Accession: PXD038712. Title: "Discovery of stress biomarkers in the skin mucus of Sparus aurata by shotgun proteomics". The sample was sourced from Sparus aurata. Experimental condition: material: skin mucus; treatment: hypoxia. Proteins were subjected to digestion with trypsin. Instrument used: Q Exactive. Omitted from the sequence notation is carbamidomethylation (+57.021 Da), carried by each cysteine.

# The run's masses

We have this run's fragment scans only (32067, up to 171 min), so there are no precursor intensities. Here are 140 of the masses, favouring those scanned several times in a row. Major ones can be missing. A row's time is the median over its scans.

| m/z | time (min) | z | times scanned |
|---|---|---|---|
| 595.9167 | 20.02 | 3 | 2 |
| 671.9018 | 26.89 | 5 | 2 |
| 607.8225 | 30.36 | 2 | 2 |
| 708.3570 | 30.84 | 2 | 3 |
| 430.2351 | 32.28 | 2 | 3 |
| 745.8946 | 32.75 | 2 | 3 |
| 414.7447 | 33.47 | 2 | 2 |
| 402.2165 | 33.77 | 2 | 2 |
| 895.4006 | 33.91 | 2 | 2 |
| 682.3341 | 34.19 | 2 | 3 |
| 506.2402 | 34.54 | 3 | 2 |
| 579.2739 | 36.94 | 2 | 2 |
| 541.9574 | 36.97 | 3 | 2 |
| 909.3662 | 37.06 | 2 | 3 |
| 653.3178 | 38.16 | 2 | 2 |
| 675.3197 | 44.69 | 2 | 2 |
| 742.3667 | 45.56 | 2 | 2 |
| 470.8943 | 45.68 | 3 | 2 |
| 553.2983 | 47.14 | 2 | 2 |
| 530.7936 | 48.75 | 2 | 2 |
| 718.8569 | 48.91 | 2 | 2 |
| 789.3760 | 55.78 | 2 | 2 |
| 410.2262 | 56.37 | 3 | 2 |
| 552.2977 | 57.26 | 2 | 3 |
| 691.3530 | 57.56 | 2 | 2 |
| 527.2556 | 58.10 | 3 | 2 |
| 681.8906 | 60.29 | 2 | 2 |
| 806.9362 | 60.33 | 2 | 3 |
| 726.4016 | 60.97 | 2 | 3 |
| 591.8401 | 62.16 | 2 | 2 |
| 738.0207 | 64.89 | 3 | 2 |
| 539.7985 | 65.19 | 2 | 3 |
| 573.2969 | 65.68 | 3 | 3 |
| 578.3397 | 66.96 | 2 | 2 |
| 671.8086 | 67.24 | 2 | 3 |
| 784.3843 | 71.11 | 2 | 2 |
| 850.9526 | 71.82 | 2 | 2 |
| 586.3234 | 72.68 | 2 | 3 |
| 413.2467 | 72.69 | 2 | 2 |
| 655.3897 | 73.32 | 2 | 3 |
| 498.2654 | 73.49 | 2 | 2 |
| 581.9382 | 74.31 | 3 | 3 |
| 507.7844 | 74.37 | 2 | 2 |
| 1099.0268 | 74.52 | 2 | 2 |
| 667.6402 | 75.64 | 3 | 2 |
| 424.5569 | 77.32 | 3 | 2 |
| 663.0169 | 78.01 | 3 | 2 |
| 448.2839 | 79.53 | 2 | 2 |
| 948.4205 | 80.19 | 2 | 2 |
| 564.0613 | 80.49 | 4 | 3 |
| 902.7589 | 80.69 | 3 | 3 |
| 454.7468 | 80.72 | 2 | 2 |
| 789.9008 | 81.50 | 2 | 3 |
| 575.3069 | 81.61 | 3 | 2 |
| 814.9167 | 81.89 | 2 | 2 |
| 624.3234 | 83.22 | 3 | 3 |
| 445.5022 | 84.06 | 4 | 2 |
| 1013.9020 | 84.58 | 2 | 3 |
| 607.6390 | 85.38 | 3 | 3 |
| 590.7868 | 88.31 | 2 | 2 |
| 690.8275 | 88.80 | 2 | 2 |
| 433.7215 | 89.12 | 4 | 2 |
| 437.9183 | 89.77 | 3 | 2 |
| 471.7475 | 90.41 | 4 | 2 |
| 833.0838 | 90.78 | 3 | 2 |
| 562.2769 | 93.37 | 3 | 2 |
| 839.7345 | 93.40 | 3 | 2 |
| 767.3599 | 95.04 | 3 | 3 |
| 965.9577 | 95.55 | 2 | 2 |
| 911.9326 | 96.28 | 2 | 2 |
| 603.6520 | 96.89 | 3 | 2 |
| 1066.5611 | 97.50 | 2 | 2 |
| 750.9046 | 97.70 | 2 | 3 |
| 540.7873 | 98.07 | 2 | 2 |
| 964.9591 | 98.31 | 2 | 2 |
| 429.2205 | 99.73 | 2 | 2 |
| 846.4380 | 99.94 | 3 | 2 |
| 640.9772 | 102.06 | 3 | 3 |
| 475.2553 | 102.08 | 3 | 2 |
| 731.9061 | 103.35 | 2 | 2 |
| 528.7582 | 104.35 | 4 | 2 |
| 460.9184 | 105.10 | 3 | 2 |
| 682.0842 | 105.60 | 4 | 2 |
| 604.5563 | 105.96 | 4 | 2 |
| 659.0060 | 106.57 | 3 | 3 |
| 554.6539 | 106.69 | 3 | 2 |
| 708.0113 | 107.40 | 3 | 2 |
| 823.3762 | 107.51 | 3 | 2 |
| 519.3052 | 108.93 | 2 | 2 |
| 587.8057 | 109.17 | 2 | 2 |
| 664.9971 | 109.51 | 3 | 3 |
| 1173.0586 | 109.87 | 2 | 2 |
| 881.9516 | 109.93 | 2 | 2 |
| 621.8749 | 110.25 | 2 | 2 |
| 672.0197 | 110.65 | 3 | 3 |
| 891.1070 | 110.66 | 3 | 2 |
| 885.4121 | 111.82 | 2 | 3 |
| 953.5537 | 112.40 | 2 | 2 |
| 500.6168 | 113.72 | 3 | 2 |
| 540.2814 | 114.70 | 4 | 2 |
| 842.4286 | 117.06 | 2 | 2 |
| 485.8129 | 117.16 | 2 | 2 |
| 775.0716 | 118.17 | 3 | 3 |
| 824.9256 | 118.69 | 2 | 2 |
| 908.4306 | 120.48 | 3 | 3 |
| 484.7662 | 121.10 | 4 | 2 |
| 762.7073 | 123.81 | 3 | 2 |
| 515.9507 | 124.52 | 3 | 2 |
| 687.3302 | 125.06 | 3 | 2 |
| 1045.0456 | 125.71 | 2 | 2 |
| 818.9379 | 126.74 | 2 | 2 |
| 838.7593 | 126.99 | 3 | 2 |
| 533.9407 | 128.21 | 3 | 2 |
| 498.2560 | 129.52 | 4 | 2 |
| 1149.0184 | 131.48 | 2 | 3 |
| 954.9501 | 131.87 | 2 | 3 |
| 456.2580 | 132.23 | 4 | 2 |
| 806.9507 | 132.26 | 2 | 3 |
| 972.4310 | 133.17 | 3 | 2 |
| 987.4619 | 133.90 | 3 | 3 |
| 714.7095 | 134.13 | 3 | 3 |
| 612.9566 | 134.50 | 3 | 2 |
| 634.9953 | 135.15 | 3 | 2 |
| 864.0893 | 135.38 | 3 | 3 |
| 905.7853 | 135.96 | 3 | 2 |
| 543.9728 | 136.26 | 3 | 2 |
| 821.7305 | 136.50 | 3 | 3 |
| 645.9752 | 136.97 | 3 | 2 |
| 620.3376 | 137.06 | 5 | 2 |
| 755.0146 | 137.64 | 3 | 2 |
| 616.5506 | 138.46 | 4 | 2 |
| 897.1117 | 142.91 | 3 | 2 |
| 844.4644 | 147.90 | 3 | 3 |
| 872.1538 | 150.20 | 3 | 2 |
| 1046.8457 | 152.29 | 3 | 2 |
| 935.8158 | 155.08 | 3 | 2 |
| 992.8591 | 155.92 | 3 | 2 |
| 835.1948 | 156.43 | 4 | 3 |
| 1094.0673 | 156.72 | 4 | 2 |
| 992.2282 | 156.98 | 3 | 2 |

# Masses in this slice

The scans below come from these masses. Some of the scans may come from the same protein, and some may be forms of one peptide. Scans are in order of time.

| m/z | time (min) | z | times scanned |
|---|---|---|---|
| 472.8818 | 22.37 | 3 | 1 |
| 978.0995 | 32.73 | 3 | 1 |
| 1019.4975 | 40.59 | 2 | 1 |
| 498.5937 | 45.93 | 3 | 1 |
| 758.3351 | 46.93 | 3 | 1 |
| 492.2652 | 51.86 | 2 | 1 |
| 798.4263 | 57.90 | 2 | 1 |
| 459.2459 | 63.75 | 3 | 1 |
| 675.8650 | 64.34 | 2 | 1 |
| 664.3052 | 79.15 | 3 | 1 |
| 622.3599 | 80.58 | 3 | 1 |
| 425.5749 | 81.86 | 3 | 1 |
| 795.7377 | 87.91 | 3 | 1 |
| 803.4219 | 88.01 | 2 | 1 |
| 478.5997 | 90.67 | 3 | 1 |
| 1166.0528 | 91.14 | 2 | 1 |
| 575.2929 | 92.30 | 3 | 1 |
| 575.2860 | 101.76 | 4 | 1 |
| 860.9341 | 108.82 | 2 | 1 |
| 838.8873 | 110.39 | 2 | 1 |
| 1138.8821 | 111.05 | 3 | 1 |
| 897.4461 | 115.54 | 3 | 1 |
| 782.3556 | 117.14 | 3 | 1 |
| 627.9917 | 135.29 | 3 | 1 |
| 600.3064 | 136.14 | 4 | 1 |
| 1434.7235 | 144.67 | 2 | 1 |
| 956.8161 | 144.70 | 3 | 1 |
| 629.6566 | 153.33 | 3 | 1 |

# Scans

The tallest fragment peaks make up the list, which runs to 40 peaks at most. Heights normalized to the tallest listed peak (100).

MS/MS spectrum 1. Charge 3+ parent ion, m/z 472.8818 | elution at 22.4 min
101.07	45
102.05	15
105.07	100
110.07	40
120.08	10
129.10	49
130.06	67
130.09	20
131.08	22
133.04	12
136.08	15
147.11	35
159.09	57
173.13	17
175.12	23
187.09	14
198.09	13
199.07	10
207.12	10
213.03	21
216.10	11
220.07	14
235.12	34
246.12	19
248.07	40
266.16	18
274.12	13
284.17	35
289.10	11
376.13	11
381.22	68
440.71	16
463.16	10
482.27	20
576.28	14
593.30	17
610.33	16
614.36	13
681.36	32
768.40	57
Matched peaks: 381.22 = y3; 768.40 = y7; 159.09 = imm(W); 129.10 = y1-H2O; 101.07 = imm(Q); 248.07 = b2; 110.07 = imm(H); 147.11 = y1; 284.17 = y2; 235.12 = internal PH; 681.36 = y6; 130.09 = y1-NH3; 482.27 = y4; 246.12 = internal SW-CO; 266.16 = y2-H2O; 593.30 = y5-NH3; 610.33 = y5; 576.28 = y10-H2O^2; 220.07 = a2; 198.09 = internal QS-H2O; 274.12 = internal SW; 133.04 = imm(C(cam)); 289.10 = internal CQ; 376.13 = b3; 216.10 = internal QS; 207.12 = internal PH-CO; 463.16 = b4
Interpretation: SCQSWSAQTPHK
Confidence in the match: near certain
From: Plasminogen (PLG, A0A671V3J7)

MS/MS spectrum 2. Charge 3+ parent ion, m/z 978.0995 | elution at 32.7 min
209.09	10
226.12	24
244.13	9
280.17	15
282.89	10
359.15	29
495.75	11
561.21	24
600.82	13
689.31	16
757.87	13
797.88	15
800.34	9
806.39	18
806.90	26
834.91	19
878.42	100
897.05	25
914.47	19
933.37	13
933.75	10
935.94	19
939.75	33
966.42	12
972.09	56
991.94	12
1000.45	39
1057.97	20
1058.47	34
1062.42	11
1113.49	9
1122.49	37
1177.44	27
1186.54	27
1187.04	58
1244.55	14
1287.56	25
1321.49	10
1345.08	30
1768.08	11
Matched peaks: none made
Interpretation: unassigned

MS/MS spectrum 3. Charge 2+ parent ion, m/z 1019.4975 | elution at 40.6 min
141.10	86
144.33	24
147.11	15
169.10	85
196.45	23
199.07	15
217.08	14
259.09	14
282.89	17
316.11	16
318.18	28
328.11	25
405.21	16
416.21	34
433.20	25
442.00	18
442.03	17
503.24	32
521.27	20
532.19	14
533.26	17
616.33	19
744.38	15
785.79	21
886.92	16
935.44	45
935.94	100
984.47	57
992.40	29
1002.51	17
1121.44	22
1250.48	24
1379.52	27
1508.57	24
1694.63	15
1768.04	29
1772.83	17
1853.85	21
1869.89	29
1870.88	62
Matched peaks: 935.94 = y17^2 13C; 141.10 = a2; 169.10 = b2; 1870.88 = y17 13C; 935.44 = y17^2; 416.21 = internal NSIT; 1869.89 = y17; 318.18 = y3; 521.27 = internal PPPQT; 533.26 = y5; 1772.83 = y16; 886.92 = y16^2; 147.11 = y1
Interpretation: APPPQTNQEEVNSITNGNK
Confidence in the match: very likely
From: SUMO-activating enzyme subunit 2 (UBA2, A0A671UV35)
Another precursor seems to contribute: DTEGEEEEEEEEEAEEK/2 at m/z 1020.38, with 217.08 = b2; 532.19 = b5; 992.40 = y8; 1121.44 = y9; 1250.48 = y10; 1379.52 = y11; 1508.57 = y12; 1694.63 = y14

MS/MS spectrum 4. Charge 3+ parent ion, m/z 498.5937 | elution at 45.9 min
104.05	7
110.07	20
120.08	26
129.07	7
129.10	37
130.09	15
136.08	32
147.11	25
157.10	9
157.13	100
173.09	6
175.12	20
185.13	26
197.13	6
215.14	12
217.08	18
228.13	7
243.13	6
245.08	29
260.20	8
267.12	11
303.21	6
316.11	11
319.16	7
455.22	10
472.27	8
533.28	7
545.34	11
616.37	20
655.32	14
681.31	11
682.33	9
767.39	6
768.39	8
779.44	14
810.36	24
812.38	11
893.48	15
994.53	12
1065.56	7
Matched peaks: 157.13 = a2; 129.10 = y1-H2O; 136.08 = imm(Y); 245.08 = internal DE; 185.13 = b2; 147.11 = y1; 616.37 = y5; 217.08 = internal DE-CO; 893.48 = y7; 130.09 = y1-NH3; 779.44 = y6; 655.32 = y11^2; 215.14 = internal LE-CO; 994.53 = y8; 545.34 = y4; 316.11 = internal DEA; 533.28 = y9^2; 1065.56 = y9; 303.21 = y2; 173.09 = internal AT; 243.13 = internal LE
Interpretation: ALDEATNYALERK
Confidence in the match: near certain
From: Medium-chain specific acyl-CoA dehydrogenase, mitochondrial (ACADM, A0A671WIF2)

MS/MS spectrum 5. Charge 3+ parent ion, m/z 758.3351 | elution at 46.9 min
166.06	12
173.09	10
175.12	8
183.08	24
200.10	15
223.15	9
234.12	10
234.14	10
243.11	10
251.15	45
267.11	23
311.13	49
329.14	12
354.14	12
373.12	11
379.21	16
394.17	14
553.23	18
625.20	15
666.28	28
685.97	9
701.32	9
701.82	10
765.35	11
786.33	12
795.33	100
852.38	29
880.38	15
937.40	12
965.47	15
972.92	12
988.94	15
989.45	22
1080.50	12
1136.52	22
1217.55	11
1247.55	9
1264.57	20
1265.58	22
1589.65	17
Matched peaks: 795.33 = y14^2; 311.13 = b3-H2O; 852.38 = y8; 666.28 = y6; 183.08 = b2-H2O; 553.23 = b6-H2O; 1589.65 = y14; 200.10 = internal AQ; 880.38 = y16^2; 965.47 = y9; 625.20 = internal PCDHD; 394.17 = y3; 972.92 = y18^2; 1080.50 = y10; 329.14 = b3; 937.40 = y17^2; 786.33 = y14-H2O^2; 765.35 = y7; 1217.55 = y11; 373.12 = internal PCD; 234.14 = y2; 173.09 = a2; 243.11 = internal ANG
Interpretation: EAQANGLPCDHDLSVGSQCSK
Confidence in the match: near certain
From: Fibulin-1 (FBLN1, A0A671YYH7)

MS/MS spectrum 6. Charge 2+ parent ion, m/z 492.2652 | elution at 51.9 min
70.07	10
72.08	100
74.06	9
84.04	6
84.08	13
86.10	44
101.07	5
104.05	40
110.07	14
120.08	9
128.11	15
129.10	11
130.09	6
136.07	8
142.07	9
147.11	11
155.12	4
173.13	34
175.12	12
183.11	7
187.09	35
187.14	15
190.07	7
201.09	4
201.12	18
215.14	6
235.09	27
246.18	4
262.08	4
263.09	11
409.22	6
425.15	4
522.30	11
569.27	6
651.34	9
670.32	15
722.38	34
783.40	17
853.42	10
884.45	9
Matched peaks: 72.08 = imm(V); 86.10 = imm(L/I); 173.13 = a2; 201.12 = b2; 783.40 = y6; 670.32 = y5; 187.14 = internal TL-CO; 84.08 = imm(K-NH3); 129.10 = y1-H2O; 147.11 = y1; 884.45 = y7; 74.06 = imm(T); 136.07 = imm(Y); 183.11 = b2-H2O; 130.09 = y1-NH3; 215.14 = internal TL; 569.27 = y4; 246.18 = y2; 425.15 = internal TCY; 262.08 = internal TC
Interpretation: VTLTCYVK
Confidence in the match: near certain
From: Ig-like domain-containing protein (A0A671USN8)
Another precursor seems to contribute: MMAEIYAR/2 at m/z 492.74, with 175.12 = y1; 263.09 = b2; 409.22 = y3; 522.30 = y4; 651.34 = y5; 722.38 = y6; 853.42 = y7

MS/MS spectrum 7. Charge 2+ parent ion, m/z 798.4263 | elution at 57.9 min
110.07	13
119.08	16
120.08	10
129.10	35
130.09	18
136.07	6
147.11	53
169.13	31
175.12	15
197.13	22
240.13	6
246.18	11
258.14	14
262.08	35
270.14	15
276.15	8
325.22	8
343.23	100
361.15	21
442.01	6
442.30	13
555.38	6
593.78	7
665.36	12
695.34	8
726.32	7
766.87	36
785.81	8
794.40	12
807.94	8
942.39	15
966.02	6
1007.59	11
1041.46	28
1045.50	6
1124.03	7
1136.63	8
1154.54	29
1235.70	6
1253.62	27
Matched peaks: 343.23 = y3; 147.11 = y1; 129.10 = y1-H2O; 262.08 = b2; 169.13 = internal VP-CO; 1154.54 = b10; 1041.46 = b9; 1253.62 = b11; 197.13 = internal VP; 361.15 = b3; 130.09 = y1-NH3; 942.39 = b8; 442.30 = y4; 110.07 = imm(H); 246.18 = y2; 1007.59 = y9; 1136.63 = y10; 325.22 = y3-H2O; 726.32 = b6; 555.38 = y5; 1235.70 = y11
Interpretation: TCVVEHSEVLVPVK
Confidence in the match: near certain
From: Ig-like domain-containing protein (A0A671USN8)

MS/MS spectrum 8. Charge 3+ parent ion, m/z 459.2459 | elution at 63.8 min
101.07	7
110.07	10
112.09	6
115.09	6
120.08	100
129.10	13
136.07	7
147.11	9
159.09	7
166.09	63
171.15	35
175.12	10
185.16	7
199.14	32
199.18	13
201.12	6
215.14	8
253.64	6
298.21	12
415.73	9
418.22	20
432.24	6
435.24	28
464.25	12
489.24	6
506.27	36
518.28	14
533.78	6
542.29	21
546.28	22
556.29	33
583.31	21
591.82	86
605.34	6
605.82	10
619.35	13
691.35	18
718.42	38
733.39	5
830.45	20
Matched peaks: 120.08 = imm(F); 166.09 = y1; 556.29 = b10^2; 546.28 = b5; 830.45 = y7; 418.22 = b4; 518.28 = a5; 464.25 = b8^2; 605.82 = b11^2; 415.73 = y7^2; 101.07 = imm(Q); 112.09 = imm(R-NH3); 605.34 = y5; 733.39 = y6
Interpretation: RFGGQPQRPSVF
Confidence in the match: near certain
From: Ig-like domain-containing protein (A0A671USN8)

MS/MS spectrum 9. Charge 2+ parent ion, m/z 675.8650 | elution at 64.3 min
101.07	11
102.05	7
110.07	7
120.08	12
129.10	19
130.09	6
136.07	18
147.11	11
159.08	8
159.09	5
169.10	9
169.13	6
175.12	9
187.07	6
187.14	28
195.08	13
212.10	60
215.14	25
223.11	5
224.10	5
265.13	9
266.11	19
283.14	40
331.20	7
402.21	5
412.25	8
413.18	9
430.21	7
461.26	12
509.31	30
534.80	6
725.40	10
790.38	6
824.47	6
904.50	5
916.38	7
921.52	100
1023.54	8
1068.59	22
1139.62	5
Matched peaks: 921.52 = y9; 212.10 = b2; 283.14 = b3; 1068.59 = y10; 266.11 = b3-NH3; 195.08 = b2-NH3; 461.26 = y9^2; 120.08 = imm(F); 725.40 = y7; 265.13 = b3-H2O; 413.18 = b4-NH3; 175.12 = y1; 169.10 = internal PA; 110.07 = imm(H); 430.21 = b4; 824.47 = y8; 534.80 = y10^2; 1139.62 = y11; 402.21 = a4; 904.50 = y9-NH3
Interpretation: NPAFPVGSHVIGR
Confidence in the match: near certain
From: Prostaglandin reductase 1 (PTGR1, A0A671UGX6)

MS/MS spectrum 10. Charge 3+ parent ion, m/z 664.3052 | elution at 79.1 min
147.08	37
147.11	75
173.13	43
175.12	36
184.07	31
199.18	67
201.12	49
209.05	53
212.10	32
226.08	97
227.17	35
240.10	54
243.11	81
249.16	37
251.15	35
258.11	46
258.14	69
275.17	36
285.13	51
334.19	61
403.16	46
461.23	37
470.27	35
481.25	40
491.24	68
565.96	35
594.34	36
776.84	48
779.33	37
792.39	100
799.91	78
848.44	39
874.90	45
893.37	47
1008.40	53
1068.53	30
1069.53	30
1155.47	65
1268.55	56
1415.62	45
Matched peaks: 226.08 = b2-NH3; 243.11 = b2; 147.11 = y1; 258.14 = y2-NH3; 491.24 = y4; 1155.47 = y9; 334.19 = internal PVH; 1268.55 = y10; 240.10 = internal EQ-H2O; 1008.40 = y8; 285.13 = internal HF; 776.84 = y12^2; 893.37 = y7; 258.11 = internal EQ; 1415.62 = y11; 874.90 = y14^2; 481.25 = internal PVHF; 779.33 = y6; 275.17 = y2; 594.34 = internal PVHFL
Interpretation: NQPVHFLFDNCQSEQK
Confidence in the match: near certain
From: Uncharacterized LOC115592679 (LOC115592679, A0A671VMY3)

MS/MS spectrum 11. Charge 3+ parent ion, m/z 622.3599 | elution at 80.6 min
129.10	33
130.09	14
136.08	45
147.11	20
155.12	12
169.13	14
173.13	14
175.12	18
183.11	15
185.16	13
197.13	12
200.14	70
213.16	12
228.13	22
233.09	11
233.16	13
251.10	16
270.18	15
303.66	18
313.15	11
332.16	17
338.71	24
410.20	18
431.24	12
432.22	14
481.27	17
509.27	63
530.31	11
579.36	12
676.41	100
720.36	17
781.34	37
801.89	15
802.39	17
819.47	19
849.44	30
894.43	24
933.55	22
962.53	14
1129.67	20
Matched peaks: 676.41 = y6; 200.14 = a2; 509.27 = b5; 129.10 = y1-H2O; 338.71 = y6^2; 228.13 = b2; 933.55 = y9; 147.11 = y1; 1129.67 = y11; 819.47 = y17^2; 410.20 = internal PPSGA; 481.27 = a5; 169.13 = internal VP-CO; 130.09 = y1-NH3; 173.13 = y3^2; 431.24 = internal PPHV; 579.36 = y5; 197.13 = internal VP; 530.31 = internal PPHVV; 313.15 = internal PSGA
Interpretation: NLPPSGAVPVSGIPPHVVK
Confidence in the match: very likely
From: GTPase activating protein (SH3 domain) binding protein 1 (G3BP1, A0A671US19)

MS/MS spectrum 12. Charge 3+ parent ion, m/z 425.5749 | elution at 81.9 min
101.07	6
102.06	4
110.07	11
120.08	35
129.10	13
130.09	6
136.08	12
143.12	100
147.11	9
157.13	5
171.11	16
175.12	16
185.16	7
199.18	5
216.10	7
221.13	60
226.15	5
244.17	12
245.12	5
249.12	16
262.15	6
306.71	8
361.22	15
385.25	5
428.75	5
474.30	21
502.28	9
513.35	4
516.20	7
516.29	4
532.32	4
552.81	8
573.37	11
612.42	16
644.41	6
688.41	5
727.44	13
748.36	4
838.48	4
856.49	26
Matched peaks: 143.12 = a2; 221.13 = internal TF-CO; 120.08 = imm(F); 856.49 = y7; 249.12 = internal TF; 171.11 = b2; 612.42 = y5; 129.10 = y1-H2O; 727.44 = y6; 244.17 = y2; 147.11 = y1; 502.28 = y8^2; 306.71 = y5^2; 552.81 = y9^2; 130.09 = y1-NH3; 428.75 = y7^2; 226.15 = y2-H2O; 513.35 = y4; 838.48 = y7-H2O; 102.06 = imm(E)
Interpretation: GITFEDVRIPK
Confidence in the match: near certain
From: Medium-chain specific acyl-CoA dehydrogenase, mitochondrial (ACADM, A0A671WIF2)

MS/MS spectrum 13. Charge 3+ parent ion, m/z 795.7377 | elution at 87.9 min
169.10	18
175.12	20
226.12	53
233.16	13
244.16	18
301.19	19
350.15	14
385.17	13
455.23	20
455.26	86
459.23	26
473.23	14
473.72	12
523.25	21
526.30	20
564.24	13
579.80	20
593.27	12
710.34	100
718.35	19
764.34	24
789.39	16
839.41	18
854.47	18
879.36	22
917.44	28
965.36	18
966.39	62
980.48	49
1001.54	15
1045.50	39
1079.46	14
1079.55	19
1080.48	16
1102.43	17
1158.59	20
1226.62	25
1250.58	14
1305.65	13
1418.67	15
Matched peaks: 710.34 = y6; 980.48 = y9; 1045.50 = b9; 917.44 = b8; 459.23 = b8^2; 1226.62 = y11; 523.25 = b9^2; 1158.59 = b10; 579.80 = b10^2; 1079.55 = y10; 718.35 = b6; 169.10 = b2-H2O; 789.39 = b7; 350.15 = internal PHD; 564.24 = internal PHDVD; 1305.65 = b11
Interpretation: VSRYPDAQQLFVGNVPHDVDK selected as M+1
Confidence in the match: very likely
From: GTPase activating protein (SH3 domain) binding protein 1 (G3BP1, A0A671US19)

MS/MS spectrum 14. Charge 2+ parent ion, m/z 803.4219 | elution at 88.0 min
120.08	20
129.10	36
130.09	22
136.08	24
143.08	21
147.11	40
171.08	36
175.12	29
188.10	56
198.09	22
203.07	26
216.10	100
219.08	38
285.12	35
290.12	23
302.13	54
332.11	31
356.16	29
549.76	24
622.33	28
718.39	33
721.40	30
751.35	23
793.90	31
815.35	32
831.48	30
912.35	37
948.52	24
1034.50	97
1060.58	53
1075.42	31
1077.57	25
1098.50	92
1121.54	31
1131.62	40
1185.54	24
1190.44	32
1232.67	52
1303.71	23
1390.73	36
Matched peaks: 216.10 = b2; 188.10 = a2; 1060.58 = y9; 1232.67 = y11; 1131.62 = y10; 147.11 = y1; 129.10 = y1-H2O; 1390.73 = y13; 285.12 = b3-H2O; 718.39 = y6; 831.48 = y7; 356.16 = b4-H2O; 1303.71 = y12; 198.09 = b2-H2O; 130.09 = y1-NH3
Interpretation: NTSATATQLTEELVK
Confidence in the match: near certain
From: Regulation of nuclear pre-mRNA domain containing 1B (RPRD1B, A0A671TKP3)

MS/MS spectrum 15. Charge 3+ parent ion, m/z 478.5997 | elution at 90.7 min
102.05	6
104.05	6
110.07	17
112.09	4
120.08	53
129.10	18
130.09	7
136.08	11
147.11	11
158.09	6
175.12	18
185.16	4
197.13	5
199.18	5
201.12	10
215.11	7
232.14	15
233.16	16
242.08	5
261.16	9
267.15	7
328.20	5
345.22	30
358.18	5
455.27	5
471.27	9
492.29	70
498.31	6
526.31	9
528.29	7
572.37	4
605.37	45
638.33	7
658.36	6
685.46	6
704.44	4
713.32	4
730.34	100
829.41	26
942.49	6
Matched peaks: 730.34 = b7; 492.29 = y4; 120.08 = imm(F); 605.37 = y5; 345.22 = y3; 829.41 = b8; 175.12 = y1; 233.16 = internal LF-CO; 232.14 = y2; 201.12 = internal SL; 261.16 = internal LF; 471.27 = b4; 528.29 = b5; 215.11 = y2-NH3; 942.49 = b9; 158.09 = y1-NH3; 358.18 = b3; 328.20 = y3-NH3; 713.32 = b7-NH3; 112.09 = imm(R-NH3); 704.44 = y6
Interpretation: RNSLGSDVLFIGR
Confidence in the match: near certain
From: 5'-3' exoribonuclease (XRN2, A0A671WZZ8)

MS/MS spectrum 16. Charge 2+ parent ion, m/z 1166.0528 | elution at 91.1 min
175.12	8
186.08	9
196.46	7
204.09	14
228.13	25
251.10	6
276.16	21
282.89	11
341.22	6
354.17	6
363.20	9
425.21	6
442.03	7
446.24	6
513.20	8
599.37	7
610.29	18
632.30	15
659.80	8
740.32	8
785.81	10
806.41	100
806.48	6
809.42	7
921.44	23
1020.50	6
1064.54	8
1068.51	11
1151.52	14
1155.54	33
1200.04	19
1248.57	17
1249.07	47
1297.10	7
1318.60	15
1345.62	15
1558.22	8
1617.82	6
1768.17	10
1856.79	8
Matched peaks: 806.41 = y7; 1155.54 = y10; 228.13 = b3; 921.44 = y8; 610.29 = y5; 1318.60 = y11; 632.30 = b13^2; 1068.51 = y9; 659.80 = y11^2; 175.12 = y1; 513.20 = internal YSFD; 251.10 = internal YS
Interpretation: GGLDEEGKGAVYSFDPVGSYQR
Confidence in the match: very likely
From: Proteasome subunit beta (PSMB1, A0A671U3W2)

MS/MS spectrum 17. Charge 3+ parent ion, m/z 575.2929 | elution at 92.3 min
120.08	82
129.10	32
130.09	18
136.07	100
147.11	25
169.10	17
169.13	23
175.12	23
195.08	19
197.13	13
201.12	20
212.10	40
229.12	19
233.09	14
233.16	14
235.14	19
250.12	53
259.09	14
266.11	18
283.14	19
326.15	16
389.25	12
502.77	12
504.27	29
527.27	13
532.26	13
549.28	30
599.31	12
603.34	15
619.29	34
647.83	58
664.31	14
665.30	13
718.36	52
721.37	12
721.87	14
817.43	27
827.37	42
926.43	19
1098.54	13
Matched peaks: 120.08 = imm(F); 647.83 = y13^2; 718.36 = y7; 212.10 = b2; 619.29 = y6; 817.43 = y8; 175.12 = y1; 169.13 = internal PV-CO; 283.14 = b3; 195.08 = b2-NH3; 266.11 = b3-NH3; 169.10 = internal PA; 721.87 = y14^2 13C; 197.13 = internal PV; 532.26 = y5; 1098.54 = y11; 599.31 = y12^2; 721.37 = y14^2
Interpretation: NPAFPVGSHVVSGGGWR
Confidence in the match: near certain
From: a variant or close relative of Prostaglandin reductase 1 (PTGR1, A0A671UGX6)
Another precursor seems to contribute: NYVEEYVYDMRDK/3 at m/z 575.26, with 147.11 = y1; 549.28 = y4; 664.31 = y5; 827.37 = y6; 926.43 = y7

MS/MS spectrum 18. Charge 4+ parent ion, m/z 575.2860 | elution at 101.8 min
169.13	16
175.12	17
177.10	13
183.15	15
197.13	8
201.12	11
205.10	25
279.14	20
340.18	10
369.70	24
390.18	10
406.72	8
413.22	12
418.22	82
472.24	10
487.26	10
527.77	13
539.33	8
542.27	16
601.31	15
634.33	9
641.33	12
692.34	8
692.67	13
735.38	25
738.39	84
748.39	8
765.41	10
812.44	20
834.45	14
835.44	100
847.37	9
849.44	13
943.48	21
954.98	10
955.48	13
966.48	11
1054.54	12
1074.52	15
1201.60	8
Matched peaks: 835.44 = y7; 738.39 = y6; 418.22 = y7^2; 205.10 = b2; 369.70 = y6^2; 175.12 = y1; 542.27 = y4; 169.13 = internal PV-CO; 601.31 = b11^2; 527.77 = b10^2; 177.10 = a2; 955.48 = b9; 641.33 = y5; 1054.54 = b10; 413.22 = y3; 966.48 = y8; 954.98 = y16^2; 390.18 = b4; 1201.60 = b11; 197.13 = internal PV
Interpretation: FGGQPQRPSVFMMPPVEHTR
Confidence in the match: near certain
From: Ig-like domain-containing protein (A0A671USN8)

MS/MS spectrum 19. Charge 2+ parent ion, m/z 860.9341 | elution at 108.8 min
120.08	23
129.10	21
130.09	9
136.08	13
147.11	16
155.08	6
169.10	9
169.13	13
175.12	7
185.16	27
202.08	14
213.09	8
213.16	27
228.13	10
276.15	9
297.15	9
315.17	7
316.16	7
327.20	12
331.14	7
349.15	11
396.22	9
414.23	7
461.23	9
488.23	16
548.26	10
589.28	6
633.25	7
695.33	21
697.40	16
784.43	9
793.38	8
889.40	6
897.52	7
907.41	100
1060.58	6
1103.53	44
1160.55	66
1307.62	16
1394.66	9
Matched peaks: 907.41 = y9; 1160.55 = y12; 1103.53 = y11; 185.16 = a2; 213.16 = b2; 120.08 = imm(F); 695.33 = y7; 129.10 = y1-H2O; 1307.62 = y13; 147.11 = y1; 202.08 = internal NS; 327.20 = b3; 349.15 = internal NSF; 548.26 = y6; 228.13 = internal LN; 461.23 = y5; 396.22 = b4-H2O; 130.09 = y1-NH3; 297.15 = internal LNS-H2O; 1394.66 = y14; 213.09 = internal PD; 315.17 = internal LNS; 414.23 = b4; 633.25 = internal PDFSGE; 331.14 = internal NSF-H2O; 155.08 = internal GP; 889.40 = y9-H2O
Interpretation: VLNSFGPVPDFSGEGAK
Confidence in the match: near certain
From: Crystallin, lambda 1 (CRYL1, A0A671UE50)

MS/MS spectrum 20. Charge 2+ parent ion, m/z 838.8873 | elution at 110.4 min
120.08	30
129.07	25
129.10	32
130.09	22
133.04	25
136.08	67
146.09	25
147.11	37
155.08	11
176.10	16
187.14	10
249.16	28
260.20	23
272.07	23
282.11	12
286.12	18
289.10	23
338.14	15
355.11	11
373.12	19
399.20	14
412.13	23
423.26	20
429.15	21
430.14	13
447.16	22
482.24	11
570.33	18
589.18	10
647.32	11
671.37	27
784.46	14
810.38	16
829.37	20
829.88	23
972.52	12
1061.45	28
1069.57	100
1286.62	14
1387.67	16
Matched peaks: 1069.57 = y9; 136.08 = imm(Y); 147.11 = y1; 129.10 = y1-H2O; 120.08 = imm(F); 671.37 = y5; 133.04 = imm(C(cam)); 829.88 = precursor-H2O^2 13C; 272.07 = b2-NH3; 289.10 = b2; 260.20 = y2; 447.16 = b4; 130.09 = y1-NH3; 429.15 = b4-H2O; 423.26 = y3; 829.37 = precursor-H2O^2; 373.12 = b3-NH3; 286.12 = internal PGM; 570.33 = y4; 1387.67 = y12; 784.46 = y6; 399.20 = internal PGMI; 1286.62 = y11; 430.14 = b4-NH3; 972.52 = y8; 155.08 = internal PG; 647.32 = internal PGMITF; 589.18 = b5-H2O
Interpretation: QCTGCPGMITFYIK selected as M+1
Confidence in the match: very likely
From: Cystathionine gamma-lyase (CTH, A0A671Z3I2)

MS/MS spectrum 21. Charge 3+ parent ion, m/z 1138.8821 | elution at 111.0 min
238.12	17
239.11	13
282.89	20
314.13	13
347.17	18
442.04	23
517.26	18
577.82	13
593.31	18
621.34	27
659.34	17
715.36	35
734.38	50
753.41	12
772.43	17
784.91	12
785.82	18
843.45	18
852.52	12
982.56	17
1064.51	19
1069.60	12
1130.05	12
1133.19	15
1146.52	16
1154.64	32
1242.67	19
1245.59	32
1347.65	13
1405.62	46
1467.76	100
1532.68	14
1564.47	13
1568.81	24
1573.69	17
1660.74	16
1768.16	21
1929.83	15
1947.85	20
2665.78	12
Matched peaks: 1467.76 = y14; 734.38 = y14^2; 1405.62 = b12; 715.36 = y7; 1245.59 = b11; 1154.64 = y11; 621.34 = y12^2; 1568.81 = y15; 1947.85 = b17; 517.26 = y5; 593.31 = b5; 347.17 = b3; 843.45 = y8; 1573.69 = b14; 1660.74 = b15; 1146.52 = b10; 1133.19 = precursor-NH3^3; 314.13 = internal PES; 239.11 = internal TH; 577.82 = y11^2; 784.91 = y15^2
Interpretation: AFQFVETHGEVCPASWTPESPTIKPTPEGSK
Confidence in the match: very likely
From: Thioredoxin-dependent peroxide reductase, mitochondrial (PRDX3, A0A671XM95)

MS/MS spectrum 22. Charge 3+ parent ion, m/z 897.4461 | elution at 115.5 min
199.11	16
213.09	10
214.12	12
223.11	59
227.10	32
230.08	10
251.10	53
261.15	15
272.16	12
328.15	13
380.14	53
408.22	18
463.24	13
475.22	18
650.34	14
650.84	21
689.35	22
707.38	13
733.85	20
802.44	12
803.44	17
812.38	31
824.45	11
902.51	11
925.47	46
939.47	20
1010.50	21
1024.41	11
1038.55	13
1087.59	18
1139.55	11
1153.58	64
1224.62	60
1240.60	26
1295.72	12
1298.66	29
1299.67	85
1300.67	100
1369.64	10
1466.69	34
Matched peaks: 1153.58 = b11; 1224.62 = b12; 925.47 = b9; 1466.69 = y13; 812.38 = b8; 1240.60 = y11; 1010.50 = y9; 939.47 = y8; 733.85 = y13^2; 408.22 = y3; 261.15 = y2; 463.24 = b9^2; 1038.55 = b10; 328.15 = internal PET; 824.45 = y7; 1139.55 = y10; 1369.64 = y12
Interpretation: SEDRPVGALIDAPETEADTTTLFNK
Confidence in the match: near certain
From: SERPINE1 mRNA binding protein 1b (serbp1b, A0A671UR89)

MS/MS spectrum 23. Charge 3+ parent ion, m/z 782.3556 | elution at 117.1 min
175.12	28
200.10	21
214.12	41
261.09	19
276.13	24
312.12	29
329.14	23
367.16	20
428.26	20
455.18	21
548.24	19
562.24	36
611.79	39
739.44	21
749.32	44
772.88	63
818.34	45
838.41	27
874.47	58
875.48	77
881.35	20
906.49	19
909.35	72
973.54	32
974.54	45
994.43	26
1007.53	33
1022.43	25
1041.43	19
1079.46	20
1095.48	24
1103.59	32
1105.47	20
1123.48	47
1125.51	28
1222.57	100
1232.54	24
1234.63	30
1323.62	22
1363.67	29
Matched peaks: 1222.57 = y11; 909.35 = b7; 1123.48 = b9; 749.32 = b6; 611.79 = y11^2; 562.24 = b9^2; 1125.51 = y10; 838.41 = y7; 994.43 = a8; 1022.43 = b8; 1095.48 = a9; 1323.62 = y12; 455.18 = b7^2; 1105.47 = b9-H2O; 881.35 = a7; 548.24 = b4
Interpretation: ERFDSNCITPGTEFMDNLAK
Confidence in the match: very likely
From: 5'-3' exoribonuclease (XRN2, A0A671WZZ8)

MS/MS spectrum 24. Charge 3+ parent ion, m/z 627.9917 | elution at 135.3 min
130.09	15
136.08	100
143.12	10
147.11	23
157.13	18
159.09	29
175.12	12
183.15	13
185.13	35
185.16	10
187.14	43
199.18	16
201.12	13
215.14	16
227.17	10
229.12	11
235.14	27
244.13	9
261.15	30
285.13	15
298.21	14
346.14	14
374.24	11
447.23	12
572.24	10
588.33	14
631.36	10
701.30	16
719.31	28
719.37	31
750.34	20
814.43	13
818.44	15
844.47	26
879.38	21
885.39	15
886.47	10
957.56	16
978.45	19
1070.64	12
Matched peaks: 136.08 = imm(Y); 261.15 = y2; 159.09 = imm(W); 235.14 = a2; 147.11 = y1; 879.38 = y7; 750.34 = y6; 978.45 = y8; 130.09 = y1-NH3; 447.23 = y3; 244.13 = y2-NH3
Interpretation: VYSAASVLLVESSEWNK
Confidence in the match: very likely
From: Ig-like domain-containing protein (A0A671USN8)

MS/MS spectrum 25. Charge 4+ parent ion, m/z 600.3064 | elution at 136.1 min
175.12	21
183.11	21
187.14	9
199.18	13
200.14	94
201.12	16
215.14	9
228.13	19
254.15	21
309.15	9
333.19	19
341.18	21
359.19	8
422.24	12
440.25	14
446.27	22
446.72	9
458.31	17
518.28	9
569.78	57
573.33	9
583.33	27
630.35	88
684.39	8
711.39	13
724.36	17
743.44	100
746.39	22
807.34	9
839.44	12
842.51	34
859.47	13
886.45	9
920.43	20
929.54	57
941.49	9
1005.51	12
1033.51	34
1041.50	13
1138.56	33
Matched peaks: 200.14 = a2; 569.78 = y10^2; 1033.51 = b17^2; 1138.56 = y10; 583.33 = y5; 446.27 = y4; 175.12 = y1; 333.19 = y3; 228.13 = b2; 724.36 = y18^3; 711.39 = y6; 1041.50 = y9; 839.44 = y7
Interpretation: NIFNEMRELIPSDQQHLSAR
Confidence in the match: very likely
From: Crystallin, lambda 1 (CRYL1, A0A671UE50)
Another precursor seems to contribute: ASLSVLGDILGR/2 at m/z 600.85, with 359.19 = b4; 458.31 = y4; 573.33 = y5; 630.35 = y6; 743.44 = y7; 842.51 = y8; 929.54 = y9

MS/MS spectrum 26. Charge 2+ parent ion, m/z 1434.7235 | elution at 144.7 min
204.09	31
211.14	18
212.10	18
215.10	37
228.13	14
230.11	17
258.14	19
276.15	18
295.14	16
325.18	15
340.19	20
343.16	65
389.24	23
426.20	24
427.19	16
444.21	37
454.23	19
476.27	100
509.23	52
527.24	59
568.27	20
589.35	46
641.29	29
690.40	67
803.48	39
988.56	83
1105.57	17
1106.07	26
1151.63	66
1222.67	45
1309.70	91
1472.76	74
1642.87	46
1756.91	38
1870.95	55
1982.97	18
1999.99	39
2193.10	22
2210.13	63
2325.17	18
Matched peaks: 476.27 = y4; 1309.70 = y12; 988.56 = y9; 1472.76 = y13; 690.40 = y6; 1151.63 = y10; 343.16 = b3; 2210.13 = y20; 527.24 = b5-H2O; 1870.95 = y17; 589.35 = y5; 1642.87 = y15; 1222.67 = y11; 1999.99 = y18; 803.48 = y7; 1756.91 = y16; 444.21 = b4; 215.10 = b2; 641.29 = b6-H2O; 1106.07 = y20^2 13C; 426.20 = b4-H2O; 389.24 = y3; 2193.10 = y20-NH3; 340.19 = internal PIE; 568.27 = internal PIENN; 258.14 = y2-H2O; 454.23 = internal NPIE; 276.15 = y2; 212.10 = internal NP; 1982.97 = y18-NH3; 211.14 = internal PI; 230.11 = internal QT; 1105.57 = y20^2; 325.18 = internal NPI; 228.13 = internal VQ
Interpretation: DVQTTNPIENNGLYSAYGQLTLSLEK
Confidence in the match: near certain
From: Ig-like domain-containing protein (A0A671USN8)

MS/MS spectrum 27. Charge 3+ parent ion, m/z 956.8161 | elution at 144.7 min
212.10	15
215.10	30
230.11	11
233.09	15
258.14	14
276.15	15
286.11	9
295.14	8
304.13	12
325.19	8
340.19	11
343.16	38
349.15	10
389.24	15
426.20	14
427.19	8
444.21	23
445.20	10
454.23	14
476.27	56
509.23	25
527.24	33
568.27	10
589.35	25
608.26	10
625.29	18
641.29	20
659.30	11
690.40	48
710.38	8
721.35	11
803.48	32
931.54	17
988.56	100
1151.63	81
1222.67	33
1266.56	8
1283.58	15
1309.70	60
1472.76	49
Same neutral mass as scan 26, in a different charge state and at about the same time. Shared peaks include that scan's y5, y6, y7, y9, y10, y11, y12 and y13.
Matched peaks: 988.56 = y9; 1151.63 = y10; 1309.70 = y12; 476.27 = y4; 1472.76 = y13; 690.40 = y6; 343.16 = b3; 1222.67 = y11; 527.24 = b5-H2O; 803.48 = y7; 215.10 = b2; 589.35 = y5; 444.21 = b4; 641.29 = b6-H2O; 625.29 = internal PIENNG; 931.54 = y8; 1283.58 = b12; 276.15 = y2; 389.24 = y3; 212.10 = internal NP; 258.14 = y2-H2O; 426.20 = b4-H2O; 454.23 = internal NPIE; 659.30 = b6; 340.19 = internal PIE; 230.11 = internal QT; 349.15 = internal YGQ; 445.20 = internal QTTN; 568.27 = internal PIENN; 286.11 = internal NNG; 1266.56 = b12-NH3; 325.19 = internal NPI
Interpretation: DVQTTNPIENNGLYSAYGQLTLSLEK
Confidence in the match: near certain
From: Ig-like domain-containing protein (A0A671USN8)

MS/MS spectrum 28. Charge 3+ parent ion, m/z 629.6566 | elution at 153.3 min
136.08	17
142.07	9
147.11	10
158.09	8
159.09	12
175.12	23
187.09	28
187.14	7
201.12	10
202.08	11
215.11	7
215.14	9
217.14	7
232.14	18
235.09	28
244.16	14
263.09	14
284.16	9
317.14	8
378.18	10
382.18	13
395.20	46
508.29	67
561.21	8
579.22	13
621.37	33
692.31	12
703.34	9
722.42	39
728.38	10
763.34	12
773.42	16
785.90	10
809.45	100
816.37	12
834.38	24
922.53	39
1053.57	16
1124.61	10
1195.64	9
Matched peaks: 809.45 = y7; 508.29 = y4; 395.20 = y3; 922.53 = y8; 722.42 = y6; 621.37 = y5; 235.09 = a2; 834.38 = b9; 175.12 = y1; 232.14 = y2; 136.08 = imm(Y); 1053.57 = y9; 263.09 = b2; 579.22 = b6; 763.34 = b8; 816.37 = b9-H2O; 692.31 = b7; 378.18 = y3-NH3; 1124.61 = y10; 201.12 = internal LS; 215.14 = internal TI; 1195.64 = y11; 561.21 = b6-H2O; 158.09 = y1-NH3; 317.14 = internal TSGA; 187.14 = internal TI-CO; 215.11 = y2-NH3
Interpretation: MMTSGAIAAMLSTILYGR
Confidence in the match: near certain
From: Proteasome subunit beta (PSMB1, A0A671U3W2)

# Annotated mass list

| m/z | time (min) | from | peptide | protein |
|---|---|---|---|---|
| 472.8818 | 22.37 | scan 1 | SCQSWSAQTPHK | PLG |
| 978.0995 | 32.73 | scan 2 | no label | - |
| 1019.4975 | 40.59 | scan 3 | APPPQTNQEEVNSITNGNK | UBA2 |
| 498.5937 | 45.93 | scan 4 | ALDEATNYALERK | ACADM |
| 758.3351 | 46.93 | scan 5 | EAQANGLPCDHDLSVGSQCSK | FBLN1 |
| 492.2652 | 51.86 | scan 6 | VTLTCYVK | Ig-like domain-containing protein (A0A671USN8) |
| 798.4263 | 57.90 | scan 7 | TCVVEHSEVLVPVK | Ig-like domain-containing protein (A0A671USN8) |
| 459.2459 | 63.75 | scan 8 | RFGGQPQRPSVF | Ig-like domain-containing protein (A0A671USN8) |
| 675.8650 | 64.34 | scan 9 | NPAFPVGSHVIGR | PTGR1 |
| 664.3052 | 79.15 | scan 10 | NQPVHFLFDNCQSEQK | Uncharacterized LOC115592679 (A0A671VMY3) |
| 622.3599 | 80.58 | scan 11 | NLPPSGAVPVSGIPPHVVK | G3BP1 |
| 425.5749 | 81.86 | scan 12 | GITFEDVRIPK | ACADM |
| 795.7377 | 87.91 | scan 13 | VSRYPDAQQLFVGNVPHDVDK selected as M+1 | G3BP1 |
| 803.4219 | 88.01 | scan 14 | NTSATATQLTEELVK | RPRD1B |
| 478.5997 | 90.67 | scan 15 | RNSLGSDVLFIGR | XRN2 |
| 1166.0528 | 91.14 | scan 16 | GGLDEEGKGAVYSFDPVGSYQR | PSMB1 |
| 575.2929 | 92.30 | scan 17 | NPAFPVGSHVVSGGGWR | a variant or close relative of PTGR1 |
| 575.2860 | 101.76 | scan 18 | FGGQPQRPSVFMMPPVEHTR | Ig-like domain-containing protein (A0A671USN8) |
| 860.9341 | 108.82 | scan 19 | VLNSFGPVPDFSGEGAK | CRYL1 |
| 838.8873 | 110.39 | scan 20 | QCTGCPGMITFYIK selected as M+1 | CTH |
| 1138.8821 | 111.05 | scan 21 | AFQFVETHGEVCPASWTPESPTIKPTPEGSK | PRDX3 |
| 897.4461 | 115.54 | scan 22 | SEDRPVGALIDAPETEADTTTLFNK | serbp1b |
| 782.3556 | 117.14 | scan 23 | ERFDSNCITPGTEFMDNLAK | XRN2 |
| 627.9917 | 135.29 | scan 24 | VYSAASVLLVESSEWNK | Ig-like domain-containing protein (A0A671USN8) |
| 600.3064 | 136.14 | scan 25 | NIFNEMRELIPSDQQHLSAR | CRYL1 |
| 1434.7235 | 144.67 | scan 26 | DVQTTNPIENNGLYSAYGQLTLSLEK | Ig-like domain-containing protein (A0A671USN8) |
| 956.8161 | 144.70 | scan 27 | DVQTTNPIENNGLYSAYGQLTLSLEK | Ig-like domain-containing protein (A0A671USN8) |
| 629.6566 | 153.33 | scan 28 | MMTSGAIAAMLSTILYGR | PSMB1 |

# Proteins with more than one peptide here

- Scans 4 and 12: 2 peptides of Medium-chain specific acyl-CoA dehydrogenase, mitochondrial (ACADM, A0A671WIF2). These scans cover residues 270-280 and 316-328 of its 442 residues.
- Scans 6, 7, 8, 18, 24, 26 and 27: 6 peptides of Ig-like domain-containing protein (A0A671USN8). These scans cover residues 304-320, 433-446, 452-472, 476-483 and 505-530 of its 582 residues.
- Scans 9 and 17: 2 peptides of Prostaglandin reductase 1 (PTGR1, A0A671UGX6) or of its close relatives.
- Scans 11 and 13: 2 peptides of GTPase activating protein (SH3 domain) binding protein 1 (G3BP1, A0A671US19). These scans cover residues 273-291 and 350-370 of its 497 residues.
- Scans 15 and 23: 2 peptides of 5'-3' exoribonuclease (XRN2, A0A671WZZ8). These scans cover residues 153-172 and 688-700 of its 971 residues.
- Scans 16 and 28: 2 peptides of Proteasome subunit beta (PSMB1, A0A671U3W2). These scans cover residues 106-123 and 135-156 of its 237 residues.
- Scans 19 and 25: 2 peptides of Crystallin, lambda 1 (CRYL1, A0A671UE50). These scans cover residues 263-299 of its 317 residues.